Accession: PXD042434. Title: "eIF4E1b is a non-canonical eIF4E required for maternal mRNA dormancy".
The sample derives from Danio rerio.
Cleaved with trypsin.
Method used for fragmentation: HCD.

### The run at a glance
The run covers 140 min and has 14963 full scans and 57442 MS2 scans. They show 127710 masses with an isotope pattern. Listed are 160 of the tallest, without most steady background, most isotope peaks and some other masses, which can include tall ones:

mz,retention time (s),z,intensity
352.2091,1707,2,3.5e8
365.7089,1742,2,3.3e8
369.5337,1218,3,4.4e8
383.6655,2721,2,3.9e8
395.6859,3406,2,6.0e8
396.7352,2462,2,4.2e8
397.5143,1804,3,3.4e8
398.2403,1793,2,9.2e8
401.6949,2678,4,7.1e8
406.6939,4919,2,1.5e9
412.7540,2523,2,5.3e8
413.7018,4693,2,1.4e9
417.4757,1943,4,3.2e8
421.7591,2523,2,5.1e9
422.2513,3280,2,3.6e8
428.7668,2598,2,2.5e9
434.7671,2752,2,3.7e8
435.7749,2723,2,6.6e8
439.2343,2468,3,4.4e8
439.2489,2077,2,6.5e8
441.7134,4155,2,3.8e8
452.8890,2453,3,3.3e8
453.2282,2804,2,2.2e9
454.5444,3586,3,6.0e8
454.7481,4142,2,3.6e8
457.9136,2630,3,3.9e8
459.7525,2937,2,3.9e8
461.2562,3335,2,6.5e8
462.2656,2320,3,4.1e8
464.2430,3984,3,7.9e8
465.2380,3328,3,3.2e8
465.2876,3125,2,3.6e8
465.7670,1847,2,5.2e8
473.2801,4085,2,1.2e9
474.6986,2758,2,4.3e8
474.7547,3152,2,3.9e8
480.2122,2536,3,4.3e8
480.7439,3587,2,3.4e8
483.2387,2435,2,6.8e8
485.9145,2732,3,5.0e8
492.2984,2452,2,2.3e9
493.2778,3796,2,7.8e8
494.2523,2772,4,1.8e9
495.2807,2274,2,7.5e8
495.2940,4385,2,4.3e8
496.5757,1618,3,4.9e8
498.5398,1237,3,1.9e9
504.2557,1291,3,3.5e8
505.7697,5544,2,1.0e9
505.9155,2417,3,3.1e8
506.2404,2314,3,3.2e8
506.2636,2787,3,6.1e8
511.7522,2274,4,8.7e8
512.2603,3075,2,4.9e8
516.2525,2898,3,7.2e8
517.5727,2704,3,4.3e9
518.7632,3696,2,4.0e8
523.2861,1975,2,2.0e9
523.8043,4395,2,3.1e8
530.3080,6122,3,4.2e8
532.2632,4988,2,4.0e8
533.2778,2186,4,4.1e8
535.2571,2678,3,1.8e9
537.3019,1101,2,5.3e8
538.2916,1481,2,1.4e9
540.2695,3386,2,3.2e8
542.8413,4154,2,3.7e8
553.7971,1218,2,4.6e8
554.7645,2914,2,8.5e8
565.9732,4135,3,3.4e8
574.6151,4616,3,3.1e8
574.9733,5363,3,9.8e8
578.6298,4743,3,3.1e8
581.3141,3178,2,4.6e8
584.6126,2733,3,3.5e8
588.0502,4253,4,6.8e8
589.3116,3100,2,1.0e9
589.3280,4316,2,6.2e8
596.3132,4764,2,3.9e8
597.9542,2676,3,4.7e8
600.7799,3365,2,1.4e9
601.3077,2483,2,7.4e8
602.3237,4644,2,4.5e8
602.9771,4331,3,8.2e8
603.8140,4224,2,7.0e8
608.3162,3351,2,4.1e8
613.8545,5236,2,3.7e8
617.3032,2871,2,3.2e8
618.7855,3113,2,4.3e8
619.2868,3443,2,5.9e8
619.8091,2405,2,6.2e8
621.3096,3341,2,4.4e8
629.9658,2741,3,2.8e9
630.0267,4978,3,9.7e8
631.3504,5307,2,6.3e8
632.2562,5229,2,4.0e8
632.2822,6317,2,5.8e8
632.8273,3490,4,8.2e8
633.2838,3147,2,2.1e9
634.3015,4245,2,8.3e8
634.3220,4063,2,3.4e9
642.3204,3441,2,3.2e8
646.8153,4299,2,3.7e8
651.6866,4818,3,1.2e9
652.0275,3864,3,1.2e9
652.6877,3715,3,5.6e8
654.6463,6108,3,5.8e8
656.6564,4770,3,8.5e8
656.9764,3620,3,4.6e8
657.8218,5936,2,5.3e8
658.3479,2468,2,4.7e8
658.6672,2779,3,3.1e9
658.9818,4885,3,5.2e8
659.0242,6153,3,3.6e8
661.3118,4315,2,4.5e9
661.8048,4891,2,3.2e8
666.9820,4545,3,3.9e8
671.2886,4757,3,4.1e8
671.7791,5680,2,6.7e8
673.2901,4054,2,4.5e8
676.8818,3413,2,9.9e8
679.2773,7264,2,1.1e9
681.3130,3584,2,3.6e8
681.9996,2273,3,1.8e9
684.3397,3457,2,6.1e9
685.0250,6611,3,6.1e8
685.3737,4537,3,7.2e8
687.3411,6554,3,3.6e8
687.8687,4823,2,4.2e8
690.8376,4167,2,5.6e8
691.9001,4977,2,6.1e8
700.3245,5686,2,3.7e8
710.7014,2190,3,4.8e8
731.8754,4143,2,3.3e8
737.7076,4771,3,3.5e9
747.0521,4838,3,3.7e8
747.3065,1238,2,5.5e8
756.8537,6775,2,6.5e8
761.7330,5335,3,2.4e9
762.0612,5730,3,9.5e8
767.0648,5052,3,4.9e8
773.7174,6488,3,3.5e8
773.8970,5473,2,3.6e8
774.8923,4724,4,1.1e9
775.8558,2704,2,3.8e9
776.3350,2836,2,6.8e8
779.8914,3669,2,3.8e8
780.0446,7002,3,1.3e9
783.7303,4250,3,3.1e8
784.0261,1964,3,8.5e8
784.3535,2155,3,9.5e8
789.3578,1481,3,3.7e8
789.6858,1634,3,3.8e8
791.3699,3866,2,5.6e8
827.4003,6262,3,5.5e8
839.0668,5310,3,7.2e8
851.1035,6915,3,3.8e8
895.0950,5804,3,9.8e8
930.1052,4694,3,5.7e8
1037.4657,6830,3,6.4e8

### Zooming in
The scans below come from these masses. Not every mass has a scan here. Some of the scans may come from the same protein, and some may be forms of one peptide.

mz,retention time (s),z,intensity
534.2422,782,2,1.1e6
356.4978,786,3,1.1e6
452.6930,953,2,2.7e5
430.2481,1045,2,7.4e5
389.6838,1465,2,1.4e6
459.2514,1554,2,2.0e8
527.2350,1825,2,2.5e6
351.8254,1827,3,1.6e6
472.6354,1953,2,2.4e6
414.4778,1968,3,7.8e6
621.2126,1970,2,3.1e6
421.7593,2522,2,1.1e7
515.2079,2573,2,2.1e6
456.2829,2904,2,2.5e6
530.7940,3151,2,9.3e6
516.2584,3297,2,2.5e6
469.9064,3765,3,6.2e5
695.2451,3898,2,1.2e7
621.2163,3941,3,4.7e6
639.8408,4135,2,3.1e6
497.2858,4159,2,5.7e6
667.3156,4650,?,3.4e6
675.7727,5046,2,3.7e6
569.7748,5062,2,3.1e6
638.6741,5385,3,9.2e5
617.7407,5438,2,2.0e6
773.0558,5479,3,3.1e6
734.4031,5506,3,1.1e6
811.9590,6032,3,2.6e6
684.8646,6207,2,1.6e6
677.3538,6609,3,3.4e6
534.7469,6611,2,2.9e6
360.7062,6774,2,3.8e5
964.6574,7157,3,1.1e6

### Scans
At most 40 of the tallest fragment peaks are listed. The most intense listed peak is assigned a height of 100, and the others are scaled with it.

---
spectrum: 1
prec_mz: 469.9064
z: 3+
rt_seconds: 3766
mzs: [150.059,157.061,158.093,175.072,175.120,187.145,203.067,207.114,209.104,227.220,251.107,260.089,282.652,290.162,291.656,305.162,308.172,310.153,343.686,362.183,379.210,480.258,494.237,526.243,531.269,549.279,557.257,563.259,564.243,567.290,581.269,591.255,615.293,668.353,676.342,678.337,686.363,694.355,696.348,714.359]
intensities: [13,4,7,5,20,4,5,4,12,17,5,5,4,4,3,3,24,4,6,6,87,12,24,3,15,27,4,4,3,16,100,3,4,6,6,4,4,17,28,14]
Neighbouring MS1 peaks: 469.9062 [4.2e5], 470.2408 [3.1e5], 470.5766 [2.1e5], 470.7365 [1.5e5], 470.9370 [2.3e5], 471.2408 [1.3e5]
Top hit: AVHATSFLSDGFR
Assignment confidence: very strong
Annotated peaks: y1 at 175.120, y4 at 494.237, y5 at 581.269, y6 at 694.355, b3 at 308.172, b4 at 379.210, b5 at 480.258, b6 at 567.290, b7 at 714.359, y1-NH3 at 158.093, y2-NH3 at 305.162, y3-NH3 at 362.183, y5-H2O at 563.259, y5-NH3 at 564.243, y6-H2O at 676.342, b3-H2O at 290.162, b6-H2O at 549.279, b7-H2O at 696.348, a7 at 686.363, int SD-CO at 175.072, int SD at 203.067, int HA at 209.104, int SDG at 260.089, int HAT at 310.153

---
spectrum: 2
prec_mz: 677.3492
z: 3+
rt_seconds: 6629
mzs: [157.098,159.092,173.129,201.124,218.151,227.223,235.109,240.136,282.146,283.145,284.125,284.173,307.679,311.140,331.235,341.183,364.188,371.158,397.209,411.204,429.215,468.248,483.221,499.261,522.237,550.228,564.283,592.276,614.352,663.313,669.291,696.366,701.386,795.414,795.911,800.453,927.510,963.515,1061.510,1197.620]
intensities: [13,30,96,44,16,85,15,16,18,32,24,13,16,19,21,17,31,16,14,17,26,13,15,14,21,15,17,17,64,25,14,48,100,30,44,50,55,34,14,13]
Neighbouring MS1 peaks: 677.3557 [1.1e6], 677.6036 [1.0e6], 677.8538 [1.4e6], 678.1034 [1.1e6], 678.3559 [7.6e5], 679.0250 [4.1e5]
Top hit: SIYFQPPSFYVSPADLAK
Assignment confidence: very strong
Annotated peaks: y2 at 218.151, y3 at 331.235, y6 at 614.352, y6²⁺ at 307.679, y7 at 701.386, y8 at 800.453, y9 at 963.515, y11 at 1197.620, y13²⁺ at 696.366, b2 at 201.124, b3 at 364.188, a2 at 173.129, int SF at 235.109, int PPS at 282.146, int YF-CO at 283.145, int PAD at 284.125, int YF at 311.140, int SPAD at 371.158, int PADL at 397.209, int PPSF at 429.215, int PADLA at 468.248, int PPSFY at 592.276

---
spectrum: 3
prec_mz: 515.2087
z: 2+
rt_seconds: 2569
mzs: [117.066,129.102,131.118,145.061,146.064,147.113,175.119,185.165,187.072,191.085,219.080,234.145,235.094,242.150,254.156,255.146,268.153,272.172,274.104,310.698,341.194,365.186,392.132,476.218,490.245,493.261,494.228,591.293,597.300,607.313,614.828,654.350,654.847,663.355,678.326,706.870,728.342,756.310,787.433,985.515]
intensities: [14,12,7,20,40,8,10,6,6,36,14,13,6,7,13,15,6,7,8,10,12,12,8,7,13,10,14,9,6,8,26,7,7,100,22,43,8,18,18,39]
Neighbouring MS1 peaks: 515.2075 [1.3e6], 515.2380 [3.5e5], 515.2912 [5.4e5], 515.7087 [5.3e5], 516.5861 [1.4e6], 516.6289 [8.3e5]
Top hit: SGEC[+45.9877]IEMSK
Assignment confidence: strong
Annotated peaks: y1 at 147.113, y2 at 234.145, y3 at 365.186, y4 at 494.228, y5 at 607.313, y6 at 756.310, b2 at 145.061, b3 at 274.104, y1-H2O at 129.102, y4-H2O at 476.218, a2 at 117.066

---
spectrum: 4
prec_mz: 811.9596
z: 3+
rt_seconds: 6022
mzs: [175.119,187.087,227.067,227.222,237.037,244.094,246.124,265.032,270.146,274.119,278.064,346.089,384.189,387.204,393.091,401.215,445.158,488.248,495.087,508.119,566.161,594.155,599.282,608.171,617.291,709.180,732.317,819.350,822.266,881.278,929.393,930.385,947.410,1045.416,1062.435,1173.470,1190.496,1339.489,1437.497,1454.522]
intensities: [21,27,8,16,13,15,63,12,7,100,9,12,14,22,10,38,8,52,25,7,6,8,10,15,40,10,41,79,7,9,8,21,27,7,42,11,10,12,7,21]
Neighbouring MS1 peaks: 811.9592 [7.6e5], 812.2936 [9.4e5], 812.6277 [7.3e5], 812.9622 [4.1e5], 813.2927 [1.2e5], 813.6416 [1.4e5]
Top hit: SWLC[+45.9877]DDDVDC[+45.9877]QDQSDESPER
Assignment confidence: strong
Annotated peaks: y1 at 175.119, y3 at 401.215, y4 at 488.248, y5 at 617.291, y6 at 732.317, y7 at 819.350, y8 at 947.410, y9 at 1062.435, y10 at 1190.496, y11 at 1339.489, y12 at 1454.522, b2 at 274.119, b3 at 387.204, b7 at 881.278, y3-NH3 at 384.189, y5-H2O at 599.282, y8-H2O at 929.393, y8-NH3 at 930.385, y9-NH3 at 1045.416, y10-NH3 at 1173.470, y12-NH3 at 1437.497, a2 at 246.124, int C[+45.9877]D-CO at 237.037, int QD at 244.094, int C[+45.9877]D at 265.032, int C[+45.9877]Q at 278.064, int DDD at 346.089, int DC[+45.9877]Q at 393.091, int DDDV at 445.158, int C[+45.9877]DDD at 495.087, int DC[+45.9877]QD at 508.119

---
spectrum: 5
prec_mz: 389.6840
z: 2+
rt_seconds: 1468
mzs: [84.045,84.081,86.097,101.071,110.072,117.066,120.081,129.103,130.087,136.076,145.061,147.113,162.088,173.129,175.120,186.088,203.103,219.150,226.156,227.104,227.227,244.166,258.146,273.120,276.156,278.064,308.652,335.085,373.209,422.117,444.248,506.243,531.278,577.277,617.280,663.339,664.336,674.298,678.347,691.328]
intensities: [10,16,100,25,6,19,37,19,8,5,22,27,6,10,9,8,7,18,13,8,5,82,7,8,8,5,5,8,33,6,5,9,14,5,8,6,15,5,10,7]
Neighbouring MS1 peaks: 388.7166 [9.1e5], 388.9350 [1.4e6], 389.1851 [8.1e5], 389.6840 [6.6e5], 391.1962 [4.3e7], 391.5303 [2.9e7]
Top hit: SGQC[+45.9877]IPK
Assignment confidence: strong
Annotated peaks: y1 at 147.113, y2 at 244.166, y4 at 506.243, y6 at 691.328, b2 at 145.061, b3 at 273.120, b4 at 422.117, y1-H2O at 129.103, y1-NH3 at 130.087, y2-H2O at 226.156, y5-NH3 at 617.280, y6-NH3 at 674.298, a2 at 117.066, int GQ at 186.088, int QC[+45.9877] at 278.064, int GQC[+45.9877] at 335.085, Q-NH3 immonium at 84.045, K-NH3 immonium at 84.081, L/I immonium at 86.097, Q immonium at 101.071

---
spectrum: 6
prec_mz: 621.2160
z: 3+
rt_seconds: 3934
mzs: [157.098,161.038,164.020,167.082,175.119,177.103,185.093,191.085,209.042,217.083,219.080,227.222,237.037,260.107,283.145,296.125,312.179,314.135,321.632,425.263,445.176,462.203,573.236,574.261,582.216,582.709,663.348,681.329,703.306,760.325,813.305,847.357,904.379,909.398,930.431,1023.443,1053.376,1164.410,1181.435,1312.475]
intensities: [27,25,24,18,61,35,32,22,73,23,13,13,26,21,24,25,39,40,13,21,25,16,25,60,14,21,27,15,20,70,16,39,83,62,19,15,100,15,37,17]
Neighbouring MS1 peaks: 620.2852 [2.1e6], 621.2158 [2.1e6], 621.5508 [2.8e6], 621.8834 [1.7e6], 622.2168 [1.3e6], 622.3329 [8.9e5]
Top hit: C[+45.9877]SPSEMQC[+45.9877]GSGEC[+45.9877]IHR
Assignment confidence: strong
Annotated peaks: y1 at 175.119, y2 at 312.179, y3 at 425.263, y4 at 574.261, y5 at 703.306, y6 at 760.325, y7 at 847.357, y8 at 904.379, y9 at 1053.376, y10 at 1181.435, y11 at 1312.475, y14²⁺ at 813.305, b2 at 237.037, y10-NH3 at 1164.410, y10-H2O²⁺ at 582.216, y10-NH3²⁺ at 582.709, a2 at 209.042, int SP-CO at 157.098, int SP-H2O at 167.082, int SP at 185.093, int SE at 217.083, int MQ at 260.107, int PSE-H2O at 296.125, int PSE at 314.135, int PSEM at 445.176, int PSEMQ at 573.236

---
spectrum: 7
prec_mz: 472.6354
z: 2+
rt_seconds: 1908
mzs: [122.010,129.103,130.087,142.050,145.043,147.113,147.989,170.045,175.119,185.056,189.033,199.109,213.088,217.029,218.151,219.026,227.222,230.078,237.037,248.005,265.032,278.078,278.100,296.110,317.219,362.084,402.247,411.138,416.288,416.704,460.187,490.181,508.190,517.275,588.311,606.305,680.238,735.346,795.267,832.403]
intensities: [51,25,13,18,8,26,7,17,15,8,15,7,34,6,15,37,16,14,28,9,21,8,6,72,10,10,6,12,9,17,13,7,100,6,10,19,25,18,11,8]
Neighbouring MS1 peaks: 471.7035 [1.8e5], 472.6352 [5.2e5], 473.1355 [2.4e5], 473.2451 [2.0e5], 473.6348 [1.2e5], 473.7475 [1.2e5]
Top hit: C[+45.9877]DGDPDC[+45.9877]K
Assignment confidence: strong
Annotated peaks: y1 at 147.113, y2 at 296.110, y3 at 411.138, y4 at 508.190, y6 at 680.238, y7 at 795.267, b2 at 265.032, y1-H2O at 129.103, y1-NH3 at 130.087, y2-H2O at 278.100, y4-H2O at 490.181, a1 at 122.010, a2 at 237.037, int DP at 213.088, int PDC[+45.9877] at 362.084

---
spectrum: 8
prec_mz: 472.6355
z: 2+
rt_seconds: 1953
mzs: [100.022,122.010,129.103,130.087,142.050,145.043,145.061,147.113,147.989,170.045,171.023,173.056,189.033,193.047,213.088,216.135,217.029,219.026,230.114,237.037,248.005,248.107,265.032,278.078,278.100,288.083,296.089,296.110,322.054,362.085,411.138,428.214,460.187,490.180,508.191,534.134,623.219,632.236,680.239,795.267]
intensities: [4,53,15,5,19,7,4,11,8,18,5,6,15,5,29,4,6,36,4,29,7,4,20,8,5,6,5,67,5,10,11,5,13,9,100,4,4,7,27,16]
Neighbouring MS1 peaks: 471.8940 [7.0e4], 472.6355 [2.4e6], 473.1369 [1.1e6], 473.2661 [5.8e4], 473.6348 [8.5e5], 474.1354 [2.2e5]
Same precursor as scan 7. Recurring here: that scan's b2, y1, y2, y3, y4, y6 and y7.
Top hit: C[+45.9877]DGDPDC[+45.9877]K
Assignment confidence: strong
Annotated peaks: y1 at 147.113, y2 at 296.110, y3 at 411.138, y4 at 508.191, y5 at 623.219, y6 at 680.239, y7 at 795.267, b2 at 265.032, b3 at 322.054, b5 at 534.134, y1-H2O at 129.103, y1-NH3 at 130.087, y2-H2O at 278.100, y4-H2O at 490.180, a1 at 122.010, a2 at 237.037, int DG-CO at 145.061, int DG at 173.056, int DP at 213.088, int DGD at 288.083, int PDC[+45.9877] at 362.085

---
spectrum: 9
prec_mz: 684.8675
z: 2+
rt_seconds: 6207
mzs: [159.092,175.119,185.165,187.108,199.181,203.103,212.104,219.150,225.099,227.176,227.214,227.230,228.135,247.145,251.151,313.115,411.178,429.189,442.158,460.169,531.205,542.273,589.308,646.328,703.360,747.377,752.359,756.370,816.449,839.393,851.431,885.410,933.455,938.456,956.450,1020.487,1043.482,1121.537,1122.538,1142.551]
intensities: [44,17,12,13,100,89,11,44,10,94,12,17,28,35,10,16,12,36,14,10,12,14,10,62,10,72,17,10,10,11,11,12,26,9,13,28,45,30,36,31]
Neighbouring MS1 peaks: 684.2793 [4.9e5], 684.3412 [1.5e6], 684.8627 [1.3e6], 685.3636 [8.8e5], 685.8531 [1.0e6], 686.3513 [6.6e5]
Top hit: ILVSAEDVLHSW
Assignment confidence: strong
Annotated peaks: y3 at 429.189, y4 at 542.273, y6 at 756.370, y7 at 885.410, y8 at 956.450, y9 at 1043.482, y10 at 1142.551, b2 at 227.176, y3-H2O at 411.178, a2 at 199.181, W immonium at 159.092

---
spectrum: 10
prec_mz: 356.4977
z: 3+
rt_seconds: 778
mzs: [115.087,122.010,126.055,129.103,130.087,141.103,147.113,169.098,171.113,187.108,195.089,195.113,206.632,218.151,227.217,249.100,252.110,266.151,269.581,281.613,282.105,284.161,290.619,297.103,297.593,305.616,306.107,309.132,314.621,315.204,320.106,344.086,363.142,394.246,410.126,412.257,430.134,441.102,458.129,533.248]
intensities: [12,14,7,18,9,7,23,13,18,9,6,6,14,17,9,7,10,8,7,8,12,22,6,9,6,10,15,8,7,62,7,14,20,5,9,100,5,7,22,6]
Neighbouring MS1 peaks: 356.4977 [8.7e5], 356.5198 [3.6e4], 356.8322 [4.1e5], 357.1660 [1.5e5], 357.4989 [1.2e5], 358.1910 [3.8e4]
Top hit: C[+45.9877]GHNPTPPAK
Assignment confidence: strong
Annotated peaks: y1 at 147.113, y2 at 218.151, y3 at 315.204, y4 at 412.257, y4²⁺ at 206.632, b3 at 344.086, b4 at 458.129, y1-H2O at 129.103, y1-NH3 at 130.087, y4-H2O at 394.246, b4-NH3 at 441.102, b5-NH3²⁺ at 269.581, b6-NH3²⁺ at 320.106, a1 at 122.010, a4 at 430.134, int PA-CO at 141.103, int PA at 169.098, int GH at 195.089, int PP at 195.113, int HN at 252.110, int PPA at 266.151, int GHN at 309.132

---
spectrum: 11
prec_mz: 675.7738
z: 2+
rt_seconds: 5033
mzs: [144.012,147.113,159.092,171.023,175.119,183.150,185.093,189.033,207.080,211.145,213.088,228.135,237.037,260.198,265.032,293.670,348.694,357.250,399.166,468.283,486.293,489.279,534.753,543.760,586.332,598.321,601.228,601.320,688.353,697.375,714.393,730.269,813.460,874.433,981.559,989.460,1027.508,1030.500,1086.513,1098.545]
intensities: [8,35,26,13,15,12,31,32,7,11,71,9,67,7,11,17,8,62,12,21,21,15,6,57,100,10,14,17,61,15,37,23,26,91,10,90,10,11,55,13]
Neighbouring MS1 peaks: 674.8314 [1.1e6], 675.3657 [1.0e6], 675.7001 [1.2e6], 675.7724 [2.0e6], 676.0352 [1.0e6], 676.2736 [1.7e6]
Top hit: DC[+45.9877]PDWSDEPIK
Assignment confidence: strong
Annotated peaks: y1 at 147.113, y2 at 260.198, y3 at 357.250, y4 at 486.293, y5 at 601.320, y6 at 688.353, y7 at 874.433, y8 at 989.460, y9 at 1086.513, y9²⁺ at 543.760, b2 at 265.032, y4-H2O at 468.283, y9-H2O²⁺ at 534.753, a2 at 237.037, int PI-CO at 183.150, int PD-CO at 185.093, int PI at 211.145, int PD at 213.088, int PDW at 399.166, int PDWSD at 601.228, int PDWSDE at 730.269, W immonium at 159.092

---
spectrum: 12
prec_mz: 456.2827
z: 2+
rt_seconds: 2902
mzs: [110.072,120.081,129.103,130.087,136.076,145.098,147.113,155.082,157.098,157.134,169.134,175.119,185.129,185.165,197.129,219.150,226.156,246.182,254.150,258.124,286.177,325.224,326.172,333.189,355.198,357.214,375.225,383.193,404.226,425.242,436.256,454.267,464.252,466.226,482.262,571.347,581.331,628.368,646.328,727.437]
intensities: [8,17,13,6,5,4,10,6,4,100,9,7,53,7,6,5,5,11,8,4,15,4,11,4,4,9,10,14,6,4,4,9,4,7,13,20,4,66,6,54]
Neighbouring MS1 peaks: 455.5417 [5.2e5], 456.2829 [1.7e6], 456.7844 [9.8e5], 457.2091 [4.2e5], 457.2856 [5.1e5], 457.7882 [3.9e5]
Top hit: ALVGPVEVK
Assignment confidence: very strong
Annotated peaks: y1 at 147.113, y2 at 246.182, y3 at 375.225, y5 at 571.347, y5²⁺ at 286.177, y6 at 628.368, y7 at 727.437, b2 at 185.129, y1-H2O at 129.103, y1-NH3 at 130.087, y3-H2O at 357.214, a2 at 157.134, int GP at 155.082, int VG at 157.098, int PV-CO at 169.134, int PV at 197.129, int VGP at 254.150, int PVE at 326.172, int GPVE at 383.193, int PVEV at 425.242

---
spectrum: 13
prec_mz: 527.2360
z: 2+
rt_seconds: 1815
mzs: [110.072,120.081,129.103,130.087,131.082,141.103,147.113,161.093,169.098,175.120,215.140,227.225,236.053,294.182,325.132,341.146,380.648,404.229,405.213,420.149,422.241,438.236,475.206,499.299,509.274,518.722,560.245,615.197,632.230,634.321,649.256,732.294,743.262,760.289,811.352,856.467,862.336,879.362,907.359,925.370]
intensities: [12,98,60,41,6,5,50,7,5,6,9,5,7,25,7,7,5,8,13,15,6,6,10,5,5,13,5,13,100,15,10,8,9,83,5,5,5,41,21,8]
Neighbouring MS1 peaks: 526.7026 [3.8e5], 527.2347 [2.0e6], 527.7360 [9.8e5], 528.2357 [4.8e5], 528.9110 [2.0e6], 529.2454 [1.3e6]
Top hit: NC[+45.9877]RPDQFK
Assignment confidence: strong
Annotated peaks: y1 at 147.113, y2 at 294.182, y3 at 422.241, y5 at 634.321, b3 at 420.149, b5 at 632.230, b6 at 760.289, b6²⁺ at 380.648, b7 at 907.359, y1-H2O at 129.103, y1-NH3 at 130.087, y3-H2O at 404.229, y3-NH3 at 405.213, b5-NH3 at 615.197, b6-NH3 at 743.262, a2 at 236.053, a6 at 732.294, a7 at 879.362, p-NH3²⁺ at 518.722, int PDQ at 341.146, F immonium at 120.081

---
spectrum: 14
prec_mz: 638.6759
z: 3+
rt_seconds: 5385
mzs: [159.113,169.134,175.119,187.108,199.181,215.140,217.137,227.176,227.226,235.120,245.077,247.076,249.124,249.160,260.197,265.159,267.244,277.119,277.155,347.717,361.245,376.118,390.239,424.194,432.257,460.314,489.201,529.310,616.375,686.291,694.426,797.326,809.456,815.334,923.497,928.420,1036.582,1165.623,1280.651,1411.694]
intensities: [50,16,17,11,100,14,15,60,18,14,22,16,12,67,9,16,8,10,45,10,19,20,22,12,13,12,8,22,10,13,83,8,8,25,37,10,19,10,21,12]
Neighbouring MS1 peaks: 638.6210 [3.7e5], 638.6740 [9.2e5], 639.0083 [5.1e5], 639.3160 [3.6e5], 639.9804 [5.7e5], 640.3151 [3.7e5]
Top hit: ILYLMDEINDPHVTIK
Assignment confidence: very strong
Annotated peaks: y2 at 260.197, y3 at 361.245, y4 at 460.314, y6 at 694.426, y6²⁺ at 347.717, y7 at 809.456, y8 at 923.497, y9 at 1036.582, y10 at 1165.623, y11 at 1280.651, y12 at 1411.694, b2 at 227.176, b3 at 390.239, a2 at 199.181, int TI at 215.140, int PH at 235.120, int DE at 245.077, int MD at 247.076, int LY-CO at 249.160, int LY at 277.155, int MDE at 376.118, int LMDE at 489.201

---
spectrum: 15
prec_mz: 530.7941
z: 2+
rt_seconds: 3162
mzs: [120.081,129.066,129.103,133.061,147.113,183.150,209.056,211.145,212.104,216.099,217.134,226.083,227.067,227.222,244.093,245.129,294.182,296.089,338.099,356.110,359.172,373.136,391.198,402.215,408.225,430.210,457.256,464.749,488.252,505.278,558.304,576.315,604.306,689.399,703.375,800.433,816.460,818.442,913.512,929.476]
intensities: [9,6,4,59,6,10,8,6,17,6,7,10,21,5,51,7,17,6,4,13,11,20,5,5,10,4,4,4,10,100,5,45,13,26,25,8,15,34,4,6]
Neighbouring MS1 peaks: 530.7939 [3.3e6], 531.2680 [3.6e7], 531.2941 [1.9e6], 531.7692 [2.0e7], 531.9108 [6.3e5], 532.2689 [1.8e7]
Top hit: FPIVTEAQR
Assignment confidence: strong
Annotated peaks: y5 at 604.306, y6 at 703.375, y7 at 816.460, y8 at 913.512, y8²⁺ at 457.256, b2 at 245.129, a2 at 217.134, F immonium at 120.081

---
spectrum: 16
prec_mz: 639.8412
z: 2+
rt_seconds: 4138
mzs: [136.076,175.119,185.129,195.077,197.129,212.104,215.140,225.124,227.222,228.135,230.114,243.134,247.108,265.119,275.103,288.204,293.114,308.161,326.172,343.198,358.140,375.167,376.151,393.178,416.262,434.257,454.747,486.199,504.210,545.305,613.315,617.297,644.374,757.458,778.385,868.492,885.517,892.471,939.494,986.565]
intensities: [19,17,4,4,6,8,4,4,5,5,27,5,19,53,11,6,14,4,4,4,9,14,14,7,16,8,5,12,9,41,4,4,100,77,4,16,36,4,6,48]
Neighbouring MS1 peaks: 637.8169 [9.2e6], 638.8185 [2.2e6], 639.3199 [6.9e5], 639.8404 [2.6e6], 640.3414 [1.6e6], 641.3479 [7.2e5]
Top hit: EYTQIVEQLR
Assignment confidence: very strong
Annotated peaks: y1 at 175.119, y2 at 288.204, y3 at 416.262, y4 at 545.305, y5 at 644.374, y6 at 757.458, y7 at 885.517, y8 at 986.565, b2 at 293.114, y7-NH3 at 868.492, y7-H2O²⁺ at 434.257, b2-H2O at 275.103, b3-H2O at 376.151, b4-H2O at 504.210, b5-H2O at 617.297, a2 at 265.119, int TQ-H2O at 212.104, int TQ at 230.114, int TQI at 343.198, int YTQ-H2O at 375.167, int YTQ at 393.178, Y immonium at 136.076

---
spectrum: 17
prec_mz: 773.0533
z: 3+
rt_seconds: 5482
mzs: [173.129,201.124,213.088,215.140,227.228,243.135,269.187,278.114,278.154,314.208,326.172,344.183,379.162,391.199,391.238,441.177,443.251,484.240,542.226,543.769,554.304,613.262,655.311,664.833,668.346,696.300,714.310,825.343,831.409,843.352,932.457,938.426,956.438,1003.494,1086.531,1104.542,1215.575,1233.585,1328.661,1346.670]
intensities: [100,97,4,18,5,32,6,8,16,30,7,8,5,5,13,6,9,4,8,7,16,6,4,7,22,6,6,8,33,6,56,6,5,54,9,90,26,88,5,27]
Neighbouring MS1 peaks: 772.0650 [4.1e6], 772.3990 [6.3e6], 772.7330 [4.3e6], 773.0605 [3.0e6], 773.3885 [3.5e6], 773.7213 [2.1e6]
Top hit: no peptide assigned

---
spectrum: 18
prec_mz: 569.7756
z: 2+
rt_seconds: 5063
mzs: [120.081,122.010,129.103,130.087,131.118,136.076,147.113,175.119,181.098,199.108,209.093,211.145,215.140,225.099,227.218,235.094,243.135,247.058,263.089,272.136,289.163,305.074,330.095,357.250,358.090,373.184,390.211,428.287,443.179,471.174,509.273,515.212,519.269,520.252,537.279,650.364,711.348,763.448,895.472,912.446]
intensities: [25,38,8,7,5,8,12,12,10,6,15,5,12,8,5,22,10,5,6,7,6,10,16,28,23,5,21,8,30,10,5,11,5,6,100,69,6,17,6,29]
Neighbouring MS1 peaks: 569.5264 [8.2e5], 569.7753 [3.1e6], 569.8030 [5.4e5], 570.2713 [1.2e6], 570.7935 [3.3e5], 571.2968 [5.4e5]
Top hit: EPC[+45.9877]LIFTNR
Assignment confidence: strong
Annotated peaks: y1 at 175.119, y2 at 289.163, y3 at 390.211, y4 at 537.279, y5 at 650.364, y6 at 763.448, y7 at 912.446, y2-NH3 at 272.136, y3-NH3 at 373.184, y4-H2O at 519.269, y4-NH3 at 520.252, b2-H2O at 209.093, b3-H2O at 358.090, b4-H2O at 471.174, a2 at 199.108, int C[+45.9877]L-CO at 235.094, int PC[+45.9877] at 247.058, int C[+45.9877]L at 263.089, F immonium at 120.081

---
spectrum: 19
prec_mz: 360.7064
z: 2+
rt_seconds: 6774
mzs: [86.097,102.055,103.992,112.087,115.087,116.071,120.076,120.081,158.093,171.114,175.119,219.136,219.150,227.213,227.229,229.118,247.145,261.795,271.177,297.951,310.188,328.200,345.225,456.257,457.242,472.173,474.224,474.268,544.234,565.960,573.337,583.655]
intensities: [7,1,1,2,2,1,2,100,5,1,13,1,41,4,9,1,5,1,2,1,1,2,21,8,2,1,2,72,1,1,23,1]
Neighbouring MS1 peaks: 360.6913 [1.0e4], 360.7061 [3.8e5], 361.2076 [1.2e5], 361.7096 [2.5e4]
Top hit: unassigned

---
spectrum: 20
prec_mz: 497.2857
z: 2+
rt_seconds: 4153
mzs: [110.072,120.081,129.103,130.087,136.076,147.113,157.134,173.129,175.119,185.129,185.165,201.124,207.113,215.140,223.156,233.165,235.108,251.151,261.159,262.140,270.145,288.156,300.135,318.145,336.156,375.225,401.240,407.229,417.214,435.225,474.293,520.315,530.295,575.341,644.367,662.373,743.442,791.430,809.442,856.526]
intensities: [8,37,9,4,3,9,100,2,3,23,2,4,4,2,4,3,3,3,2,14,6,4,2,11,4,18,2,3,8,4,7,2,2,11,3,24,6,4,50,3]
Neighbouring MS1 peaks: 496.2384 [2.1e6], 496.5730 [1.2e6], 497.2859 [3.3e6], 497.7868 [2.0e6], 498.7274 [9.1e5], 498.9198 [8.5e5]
Top hit: AIFSTVLDK
Assignment confidence: very strong
Annotated peaks: y1 at 147.113, y2 at 262.140, y3 at 375.225, y4 at 474.293, y5 at 575.341, y6 at 662.373, y7 at 809.442, b2 at 185.129, y1-H2O at 129.103, y1-NH3 at 130.087, y6-H2O at 644.367, y7-H2O at 791.430, a2 at 157.134, int TV-CO at 173.129, int TV at 201.124, int FS-CO at 207.113, int IF-CO at 233.165, int FS at 235.108, int IF at 261.159, int STV-H2O at 270.145, int STV at 288.156, int FST-H2O at 318.145, int FST at 336.156, int STVL at 401.240, int FSTV at 435.225, F immonium at 120.081

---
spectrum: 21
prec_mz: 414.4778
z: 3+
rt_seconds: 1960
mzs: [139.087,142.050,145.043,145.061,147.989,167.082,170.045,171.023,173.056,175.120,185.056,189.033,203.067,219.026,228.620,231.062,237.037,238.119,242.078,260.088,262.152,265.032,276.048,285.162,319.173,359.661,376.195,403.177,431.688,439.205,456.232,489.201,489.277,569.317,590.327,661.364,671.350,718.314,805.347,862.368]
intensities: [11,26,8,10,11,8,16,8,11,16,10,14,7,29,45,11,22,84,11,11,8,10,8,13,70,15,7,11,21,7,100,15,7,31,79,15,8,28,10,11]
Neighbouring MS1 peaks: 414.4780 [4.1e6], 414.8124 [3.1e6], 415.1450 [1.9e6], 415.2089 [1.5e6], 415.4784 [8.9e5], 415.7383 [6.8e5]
Top hit: C[+45.9877]DDGSC[+45.9877]IHGSR
Assignment confidence: strong
Annotated peaks: y1 at 175.120, y2 at 262.152, y3 at 319.173, y4 at 456.232, y4²⁺ at 228.620, y5 at 569.317, y5²⁺ at 285.162, y6 at 718.314, y6²⁺ at 359.661, y7 at 805.347, y7²⁺ at 403.177, y8 at 862.368, y8²⁺ at 431.688, y9²⁺ at 489.201, b2 at 265.032, y4-NH3 at 439.205, a2 at 237.037, int GS at 145.061, int DG at 173.056, int DD-CO at 203.067, int DD at 231.062, int DGS-H2O at 242.078, int DGS at 260.088

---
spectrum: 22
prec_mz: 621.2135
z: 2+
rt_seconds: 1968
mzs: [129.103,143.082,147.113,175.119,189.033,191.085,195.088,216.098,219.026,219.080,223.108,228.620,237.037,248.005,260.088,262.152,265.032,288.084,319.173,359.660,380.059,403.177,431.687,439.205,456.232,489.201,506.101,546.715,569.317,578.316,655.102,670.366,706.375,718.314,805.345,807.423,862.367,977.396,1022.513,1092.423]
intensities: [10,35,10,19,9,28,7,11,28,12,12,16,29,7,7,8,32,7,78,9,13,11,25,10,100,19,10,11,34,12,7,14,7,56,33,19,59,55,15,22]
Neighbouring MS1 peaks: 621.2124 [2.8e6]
The same neutral mass as scan 21, at another charge and at about the same time. Recurring here: that scan's y5, y6, y6²⁺, y7, y7²⁺, y8, y8²⁺ and y9²⁺.
Top hit: C[+45.9877]DDGSC[+45.9877]IHGSR
Assignment confidence: strong
Annotated peaks: y1 at 175.119, y2 at 262.152, y3 at 319.173, y4 at 456.232, y5 at 569.317, y6 at 718.314, y6²⁺ at 359.660, y7 at 805.345, y7²⁺ at 403.177, y8 at 862.367, y8²⁺ at 431.687, y9 at 977.396, y9²⁺ at 489.201, y10 at 1092.423, y10²⁺ at 546.715, b2 at 265.032, b3 at 380.059, y4-NH3 at 439.205, b5-H2O at 506.101, b6-H2O at 655.102, a2 at 237.037, int HG at 195.088, int DGS at 260.088, int DDG at 288.084

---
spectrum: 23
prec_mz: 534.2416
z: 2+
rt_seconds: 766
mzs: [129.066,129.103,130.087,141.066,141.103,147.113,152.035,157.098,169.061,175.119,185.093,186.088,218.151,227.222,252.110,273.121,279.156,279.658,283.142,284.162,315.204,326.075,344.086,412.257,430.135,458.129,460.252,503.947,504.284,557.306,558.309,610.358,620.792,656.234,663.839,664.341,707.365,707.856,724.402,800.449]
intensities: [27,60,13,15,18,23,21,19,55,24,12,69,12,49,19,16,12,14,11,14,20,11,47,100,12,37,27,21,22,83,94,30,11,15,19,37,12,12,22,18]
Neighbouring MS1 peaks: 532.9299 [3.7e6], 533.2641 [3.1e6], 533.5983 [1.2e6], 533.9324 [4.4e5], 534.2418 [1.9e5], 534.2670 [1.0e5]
The same neutral mass as scan 10, in a different charge state and at about the same time. Shared peaks include scan 10's b3, b4, y1, y2, y3 and y4.
Top hit: C[+45.9877]GHNPTPPAK
Assignment confidence: strong
Annotated peaks: y1 at 147.113, y2 at 218.151, y3 at 315.204, y4 at 412.257, y6 at 610.358, y7 at 724.402, b3 at 344.086, b4 at 458.129, b6 at 656.234, y1-H2O at 129.103, y1-NH3 at 130.087, b3-H2O at 326.075, a4 at 430.135

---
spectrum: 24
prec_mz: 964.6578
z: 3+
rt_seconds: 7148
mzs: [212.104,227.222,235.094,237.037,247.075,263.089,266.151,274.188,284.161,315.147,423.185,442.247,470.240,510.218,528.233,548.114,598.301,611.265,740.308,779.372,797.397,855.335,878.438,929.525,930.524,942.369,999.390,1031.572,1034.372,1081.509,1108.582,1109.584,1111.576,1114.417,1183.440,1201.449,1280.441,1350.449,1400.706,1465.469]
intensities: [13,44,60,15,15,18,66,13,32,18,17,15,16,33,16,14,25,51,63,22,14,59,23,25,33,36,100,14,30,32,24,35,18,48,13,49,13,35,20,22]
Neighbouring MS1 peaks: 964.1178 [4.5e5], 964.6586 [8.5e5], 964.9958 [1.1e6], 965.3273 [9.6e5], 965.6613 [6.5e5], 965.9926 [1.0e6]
Top hit: C[+45.9877]IPSVWQC[+45.9877]DGDMDC[+45.9877]SDGSDETSC[+45.9877]VR
Assignment confidence: strong
Annotated peaks: y2 at 274.188, y3 at 423.185, y4 at 510.218, y5 at 611.265, y6 at 740.308, y7 at 855.335, y8 at 942.369, y9 at 999.390, y10 at 1114.417, y11 at 1201.449, y12 at 1350.449, y13 at 1465.469, b2 at 263.089, y11-H2O at 1183.440, b5-H2O at 528.233, a2 at 235.094, int C[+45.9877]S at 237.037, int DM at 247.075, int PSV-H2O at 266.151, int PSV at 284.161, int WQ at 315.147, int PSVW at 470.240, int PSVWQ at 598.301

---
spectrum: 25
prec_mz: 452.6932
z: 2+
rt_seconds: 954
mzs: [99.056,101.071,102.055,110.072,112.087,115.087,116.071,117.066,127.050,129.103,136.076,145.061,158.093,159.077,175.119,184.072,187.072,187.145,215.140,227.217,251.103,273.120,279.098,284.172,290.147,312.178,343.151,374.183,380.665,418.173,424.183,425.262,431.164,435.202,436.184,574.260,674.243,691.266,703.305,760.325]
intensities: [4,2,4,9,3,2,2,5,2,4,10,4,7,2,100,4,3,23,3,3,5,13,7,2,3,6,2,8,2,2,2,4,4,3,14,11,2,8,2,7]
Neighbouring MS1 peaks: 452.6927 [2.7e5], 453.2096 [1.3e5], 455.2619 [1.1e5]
Against scan 6, this peptide measures about 957.25 Da lighter. The peaks in common include that scan's y1, y2, y3, y4, y5 and y6.
Top hit: GSGEC[+45.9877]IHR
Assignment confidence: strong
Annotated peaks: y1 at 175.119, y2 at 312.178, y3 at 425.262, y4 at 574.260, y5 at 703.305, y6 at 760.325, y6²⁺ at 380.665, y7²⁺ at 424.183, b2 at 145.061, y1-NH3 at 158.093, y5-H2O²⁺ at 343.151, b2-H2O at 127.050, b3-H2O at 184.072, a2 at 117.066, int GE-CO at 159.077, int GE at 187.072, E immonium at 102.055, H immonium at 110.072, R-NH3 immonium at 112.087

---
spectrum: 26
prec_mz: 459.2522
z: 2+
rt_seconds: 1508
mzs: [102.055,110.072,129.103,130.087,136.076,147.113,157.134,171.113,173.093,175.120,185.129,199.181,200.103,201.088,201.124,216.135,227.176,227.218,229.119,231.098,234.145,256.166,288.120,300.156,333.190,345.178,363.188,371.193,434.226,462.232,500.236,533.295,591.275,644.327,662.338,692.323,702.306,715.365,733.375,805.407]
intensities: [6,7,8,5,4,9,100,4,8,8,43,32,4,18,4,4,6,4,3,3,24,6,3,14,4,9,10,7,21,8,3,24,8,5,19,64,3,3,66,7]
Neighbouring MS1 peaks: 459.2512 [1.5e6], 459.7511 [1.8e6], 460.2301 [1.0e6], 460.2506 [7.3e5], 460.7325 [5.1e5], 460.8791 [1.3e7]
Top hit: ALAEVAESK
Assignment confidence: very strong
Annotated peaks: y1 at 147.113, y2 at 234.145, y3 at 363.188, y4 at 434.226, y5 at 533.295, y6 at 662.338, y7 at 733.375, b2 at 185.129, b3 at 256.166, y1-H2O at 129.103, y1-NH3 at 130.087, y2-H2O at 216.135, y3-H2O at 345.178, y6-H2O at 644.327, y7-H2O at 715.365, a2 at 157.134, int VA at 171.113, int AE-CO at 173.093, int AE at 201.088, int EV-CO at 201.124, int EV at 229.119, int AES at 288.120, int AEV at 300.156, int AEVA at 371.193, E immonium at 102.055

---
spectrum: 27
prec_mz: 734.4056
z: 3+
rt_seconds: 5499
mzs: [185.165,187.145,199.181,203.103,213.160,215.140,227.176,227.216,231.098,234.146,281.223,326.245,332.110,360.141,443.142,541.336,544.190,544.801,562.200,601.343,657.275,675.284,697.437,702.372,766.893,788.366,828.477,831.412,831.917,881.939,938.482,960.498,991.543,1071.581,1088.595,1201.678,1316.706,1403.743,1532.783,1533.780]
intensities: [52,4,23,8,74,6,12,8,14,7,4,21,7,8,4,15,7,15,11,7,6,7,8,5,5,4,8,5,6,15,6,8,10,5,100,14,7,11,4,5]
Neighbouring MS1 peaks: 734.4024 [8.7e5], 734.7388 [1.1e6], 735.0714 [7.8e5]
Top hit: VLIITEESDLPYMRPPLSK
Assignment confidence: very strong
Annotated peaks: y2 at 234.146, y5 at 541.336, y6 at 697.437, y7 at 828.477, y8 at 991.543, y9 at 1088.595, y9²⁺ at 544.801, y10 at 1201.678, y10²⁺ at 601.343, y11 at 1316.706, y12 at 1403.743, y12²⁺ at 702.372, y13 at 1532.783, y13²⁺ at 766.893, y14²⁺ at 831.412, y15²⁺ at 881.939, y16²⁺ at 938.482, b2 at 213.160, b3 at 326.245, a2 at 185.165, int IT-CO at 187.145, int LI-CO at 199.181, int TE-CO at 203.103, int IT at 215.140, int LI at 227.176, int TE at 231.098, int ESD at 332.110, int TEE at 360.141, y14²⁺+i at 831.917, y13+i at 1533.780

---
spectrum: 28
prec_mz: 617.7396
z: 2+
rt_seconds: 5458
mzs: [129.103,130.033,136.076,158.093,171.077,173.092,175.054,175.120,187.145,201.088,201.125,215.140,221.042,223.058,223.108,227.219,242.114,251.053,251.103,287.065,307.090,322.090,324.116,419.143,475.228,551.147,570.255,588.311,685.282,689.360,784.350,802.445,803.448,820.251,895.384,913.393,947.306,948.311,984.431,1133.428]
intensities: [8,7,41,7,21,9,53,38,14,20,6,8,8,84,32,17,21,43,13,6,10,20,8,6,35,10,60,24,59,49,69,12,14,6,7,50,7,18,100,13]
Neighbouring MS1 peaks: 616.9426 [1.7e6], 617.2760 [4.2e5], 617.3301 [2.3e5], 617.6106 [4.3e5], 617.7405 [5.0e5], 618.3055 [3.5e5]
Top hit: TC[+45.9877]AEVDFVC[+45.9877]R
Assignment confidence: strong
Annotated peaks: y1 at 175.120, y2 at 324.116, y4 at 570.255, y5 at 685.282, y6 at 784.350, y7 at 913.393, y8 at 984.431, y9 at 1133.428, b2 at 251.053, b3 at 322.090, y1-NH3 at 158.093, y2-NH3 at 307.090, y7-H2O at 895.384, a2 at 223.058, int AE-CO at 173.092, int AE at 201.088, int C[+45.9877]A at 221.042

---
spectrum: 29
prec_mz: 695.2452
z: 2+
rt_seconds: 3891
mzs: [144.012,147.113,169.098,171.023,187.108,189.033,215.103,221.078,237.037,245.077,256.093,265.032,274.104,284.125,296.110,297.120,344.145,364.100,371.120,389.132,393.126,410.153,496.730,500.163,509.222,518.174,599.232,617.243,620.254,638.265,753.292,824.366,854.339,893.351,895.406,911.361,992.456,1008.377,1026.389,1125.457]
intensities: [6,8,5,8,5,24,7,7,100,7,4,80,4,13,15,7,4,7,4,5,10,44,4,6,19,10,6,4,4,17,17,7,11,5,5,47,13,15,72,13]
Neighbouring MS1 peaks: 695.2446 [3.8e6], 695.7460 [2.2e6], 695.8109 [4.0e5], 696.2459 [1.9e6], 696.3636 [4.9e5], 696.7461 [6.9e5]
Top hit: DC[+45.9877]VDGTDEVNC[+45.9877]K
Assignment confidence: strong
Annotated peaks: y1 at 147.113, y2 at 296.110, y3 at 410.153, y4 at 509.222, y5 at 638.265, y6 at 753.292, y7 at 854.339, y8 at 911.361, y9 at 1026.389, y10 at 1125.457, b2 at 265.032, b3 at 364.100, y3-NH3 at 393.126, y5-H2O at 620.254, y8-H2O at 893.351, y9-H2O at 1008.377, a2 at 237.037, int VD-CO at 187.108, int VD at 215.103, int DE at 245.077, int DGT-H2O at 256.093, int DGT at 274.104, int DEV at 344.145, int DGTD at 389.132

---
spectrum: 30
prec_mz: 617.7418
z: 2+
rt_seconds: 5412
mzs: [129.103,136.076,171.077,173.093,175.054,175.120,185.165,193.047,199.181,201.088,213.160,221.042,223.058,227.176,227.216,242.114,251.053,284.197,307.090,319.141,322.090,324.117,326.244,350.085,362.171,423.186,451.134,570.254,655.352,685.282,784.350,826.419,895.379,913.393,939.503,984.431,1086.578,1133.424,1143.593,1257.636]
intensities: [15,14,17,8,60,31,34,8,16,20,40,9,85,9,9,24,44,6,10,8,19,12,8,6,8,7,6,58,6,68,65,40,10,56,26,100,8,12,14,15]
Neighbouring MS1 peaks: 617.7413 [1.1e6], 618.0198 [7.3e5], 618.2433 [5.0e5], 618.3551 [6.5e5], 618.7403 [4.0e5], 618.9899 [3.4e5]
Same precursor as scan 28. The peaks in common include that scan's y1, y2, y4, y5, y6, y7, y8 and y9.
Top hit: TC[+45.9877]AEVDFVC[+45.9877]R
Assignment confidence: strong
Annotated peaks: y1 at 175.120, y2 at 324.117, y3 at 423.186, y4 at 570.254, y5 at 685.282, y6 at 784.350, y7 at 913.393, y8 at 984.431, y9 at 1133.424, b2 at 251.053, b3 at 322.090, b4 at 451.134, y2-NH3 at 307.090, y7-H2O at 895.379, a2 at 223.058, int AE-CO at 173.093, int C[+45.9877]A-CO at 193.047, int AE at 201.088, int C[+45.9877]A at 221.042, int C[+45.9877]AE at 350.085, int VDF at 362.171

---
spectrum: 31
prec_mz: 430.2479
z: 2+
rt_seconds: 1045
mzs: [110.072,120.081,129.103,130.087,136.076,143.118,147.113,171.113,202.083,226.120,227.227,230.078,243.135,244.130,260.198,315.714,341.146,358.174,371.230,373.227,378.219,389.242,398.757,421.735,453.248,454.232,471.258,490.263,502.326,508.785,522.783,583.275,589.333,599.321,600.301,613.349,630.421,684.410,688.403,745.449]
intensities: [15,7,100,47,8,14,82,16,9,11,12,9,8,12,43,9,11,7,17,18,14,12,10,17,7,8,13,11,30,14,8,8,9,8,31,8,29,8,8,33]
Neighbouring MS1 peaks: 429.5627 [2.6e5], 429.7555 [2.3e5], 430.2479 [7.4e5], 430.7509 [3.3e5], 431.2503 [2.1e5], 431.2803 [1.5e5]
Top hit: NDKLEIK
Assignment confidence: very strong
Annotated peaks: y1 at 147.113, y2 at 260.198, y3 at 389.242, y4 at 502.326, y5 at 630.421, y5²⁺ at 315.714, y6 at 745.449, y6²⁺ at 373.227, b2 at 230.078, b3 at 358.174, b4 at 471.258, b5 at 600.301, y1-H2O at 129.103, y1-NH3 at 130.087, y3-H2O at 371.230, b3-NH3 at 341.146, b4-H2O at 453.248, b4-NH3 at 454.232, b5-NH3 at 583.275, a2 at 202.083, p-NH3²⁺ at 421.735, int LE at 243.135, int DK at 244.130

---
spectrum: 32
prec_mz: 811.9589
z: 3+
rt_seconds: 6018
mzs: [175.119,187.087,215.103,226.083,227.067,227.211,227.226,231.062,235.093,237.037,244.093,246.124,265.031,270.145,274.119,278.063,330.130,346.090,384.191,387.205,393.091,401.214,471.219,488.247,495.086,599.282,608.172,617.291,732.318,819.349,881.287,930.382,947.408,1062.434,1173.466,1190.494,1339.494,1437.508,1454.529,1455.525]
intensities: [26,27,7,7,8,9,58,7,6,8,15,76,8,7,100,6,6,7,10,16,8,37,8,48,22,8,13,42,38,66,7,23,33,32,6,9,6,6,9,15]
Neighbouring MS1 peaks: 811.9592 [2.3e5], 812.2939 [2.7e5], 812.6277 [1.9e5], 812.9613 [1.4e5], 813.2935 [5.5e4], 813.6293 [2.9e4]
The same precursor as scan 4 and at about the same time. Shared peaks include that scan's y5, y6, y7, y8, y9, y10, y11 and y12.
Top hit: SWLC[+45.9877]DDDVDC[+45.9877]QDQSDESPER
Assignment confidence: strong
Annotated peaks: y1 at 175.119, y3 at 401.214, y4 at 488.247, y5 at 617.291, y6 at 732.318, y7 at 819.349, y8 at 947.408, y9 at 1062.434, y10 at 1190.494, y11 at 1339.494, y12 at 1454.529, b2 at 274.119, b3 at 387.205, b7 at 881.287, y3-NH3 at 384.191, y4-NH3 at 471.219, y5-H2O at 599.282, y8-NH3 at 930.382, y10-NH3 at 1173.466, a2 at 246.124, int DV at 215.103, int DD at 231.062, int C[+45.9877]D-CO at 237.037, int QD at 244.093, int C[+45.9877]D at 265.031, int C[+45.9877]Q at 278.063, int DDV at 330.130, int DDD at 346.090, int DC[+45.9877]Q at 393.091, int C[+45.9877]DDD at 495.086, y12+i at 1455.525

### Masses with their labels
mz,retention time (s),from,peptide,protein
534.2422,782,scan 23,C[+45.9877]GHNPTPPAK,vldlr
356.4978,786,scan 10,C[+45.9877]GHNPTPPAK,vldlr
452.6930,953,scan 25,GSGEC[+45.9877]IHR,vldlr
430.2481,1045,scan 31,NDKLEIK,aifm1
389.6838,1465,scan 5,SGQC[+45.9877]IPK,vldlr
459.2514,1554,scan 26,ALAEVAESK,aifm1
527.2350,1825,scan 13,NC[+45.9877]RPDQFK,vldlr
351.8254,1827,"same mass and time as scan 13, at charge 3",NC[+45.9877]RPDQFK,vldlr
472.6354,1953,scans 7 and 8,C[+45.9877]DGDPDC[+45.9877]K,vldlr
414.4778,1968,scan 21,C[+45.9877]DDGSC[+45.9877]IHGSR,vldlr
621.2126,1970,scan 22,C[+45.9877]DDGSC[+45.9877]IHGSR,vldlr
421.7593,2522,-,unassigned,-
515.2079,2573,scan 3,SGEC[+45.9877]IEMSK,vldlr
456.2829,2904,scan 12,ALVGPVEVK,zp3
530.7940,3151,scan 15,FPIVTEAQR,zp3
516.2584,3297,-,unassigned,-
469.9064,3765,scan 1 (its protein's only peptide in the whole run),AVHATSFLSDGFR,utp15 (rests on one peptide)
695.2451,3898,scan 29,DC[+45.9877]VDGTDEVNC[+45.9877]K,vldlr
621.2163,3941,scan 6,C[+45.9877]SPSEMQC[+45.9877]GSGEC[+45.9877]IHR,vldlr
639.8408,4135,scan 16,EYTQIVEQLR,vldlr
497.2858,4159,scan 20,AIFSTVLDK,vldlr
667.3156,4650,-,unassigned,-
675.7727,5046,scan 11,DC[+45.9877]PDWSDEPIK,vldlr
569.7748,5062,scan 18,EPC[+45.9877]LIFTNR,vldlr
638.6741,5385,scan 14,ILYLMDEINDPHVTIK,mt-co2
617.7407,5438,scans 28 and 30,TC[+45.9877]AEVDFVC[+45.9877]R,vldlr
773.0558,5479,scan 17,unassigned,-
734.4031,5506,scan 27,VLIITEESDLPYMRPPLSK,aifm1
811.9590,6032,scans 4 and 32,SWLC[+45.9877]DDDVDC[+45.9877]QDQSDESPER,vldlr
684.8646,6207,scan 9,ILVSAEDVLHSW,mt-co2
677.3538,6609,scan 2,SIYFQPPSFYVSPADLAK,aifm1
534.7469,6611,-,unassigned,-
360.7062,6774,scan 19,unassigned,-
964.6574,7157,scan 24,C[+45.9877]IPSVWQC[+45.9877]DGDMDC[+45.9877]SDGSDETSC[+45.9877]VR,vldlr

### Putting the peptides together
- Scans 2, 26, 27 and 31: 4 peptides of Apoptosis-inducing factor 1, mitochondrial (aifm1, A0A8M2BCB6). These scans cover residues 105-113, 296-314, 339-356 and 513-519 of its 748 residues.
- Scans 3, 4, 5, 6, 7, 8, 10, 11, 13, 16, 18, 20, 21, 22, 23, 24, 25, 28, 29, 30 and 32: 16 peptides of Very low-density lipoprotein receptor (vldlr, E9QBA5). These scans cover residues 41-65, 67-83, 205-250, 254-261, 273-291, 298-309, 324-332, 339-349, 436-444, 456-465 and 488-496 of its 842 residues.
- Scans 9 and 14: 2 peptides of Cytochrome c oxidase subunit 2 (mt-co2, Q9MIY7). These scans cover residues 83-98 and 152-163 of its 230 residues.
- Scans 12 and 15: 2 peptides of Zona pellucida sperm-binding protein 3 (zp3, Q9PWC7). These scans cover residues 88-96 and 416-424 of its 431 residues.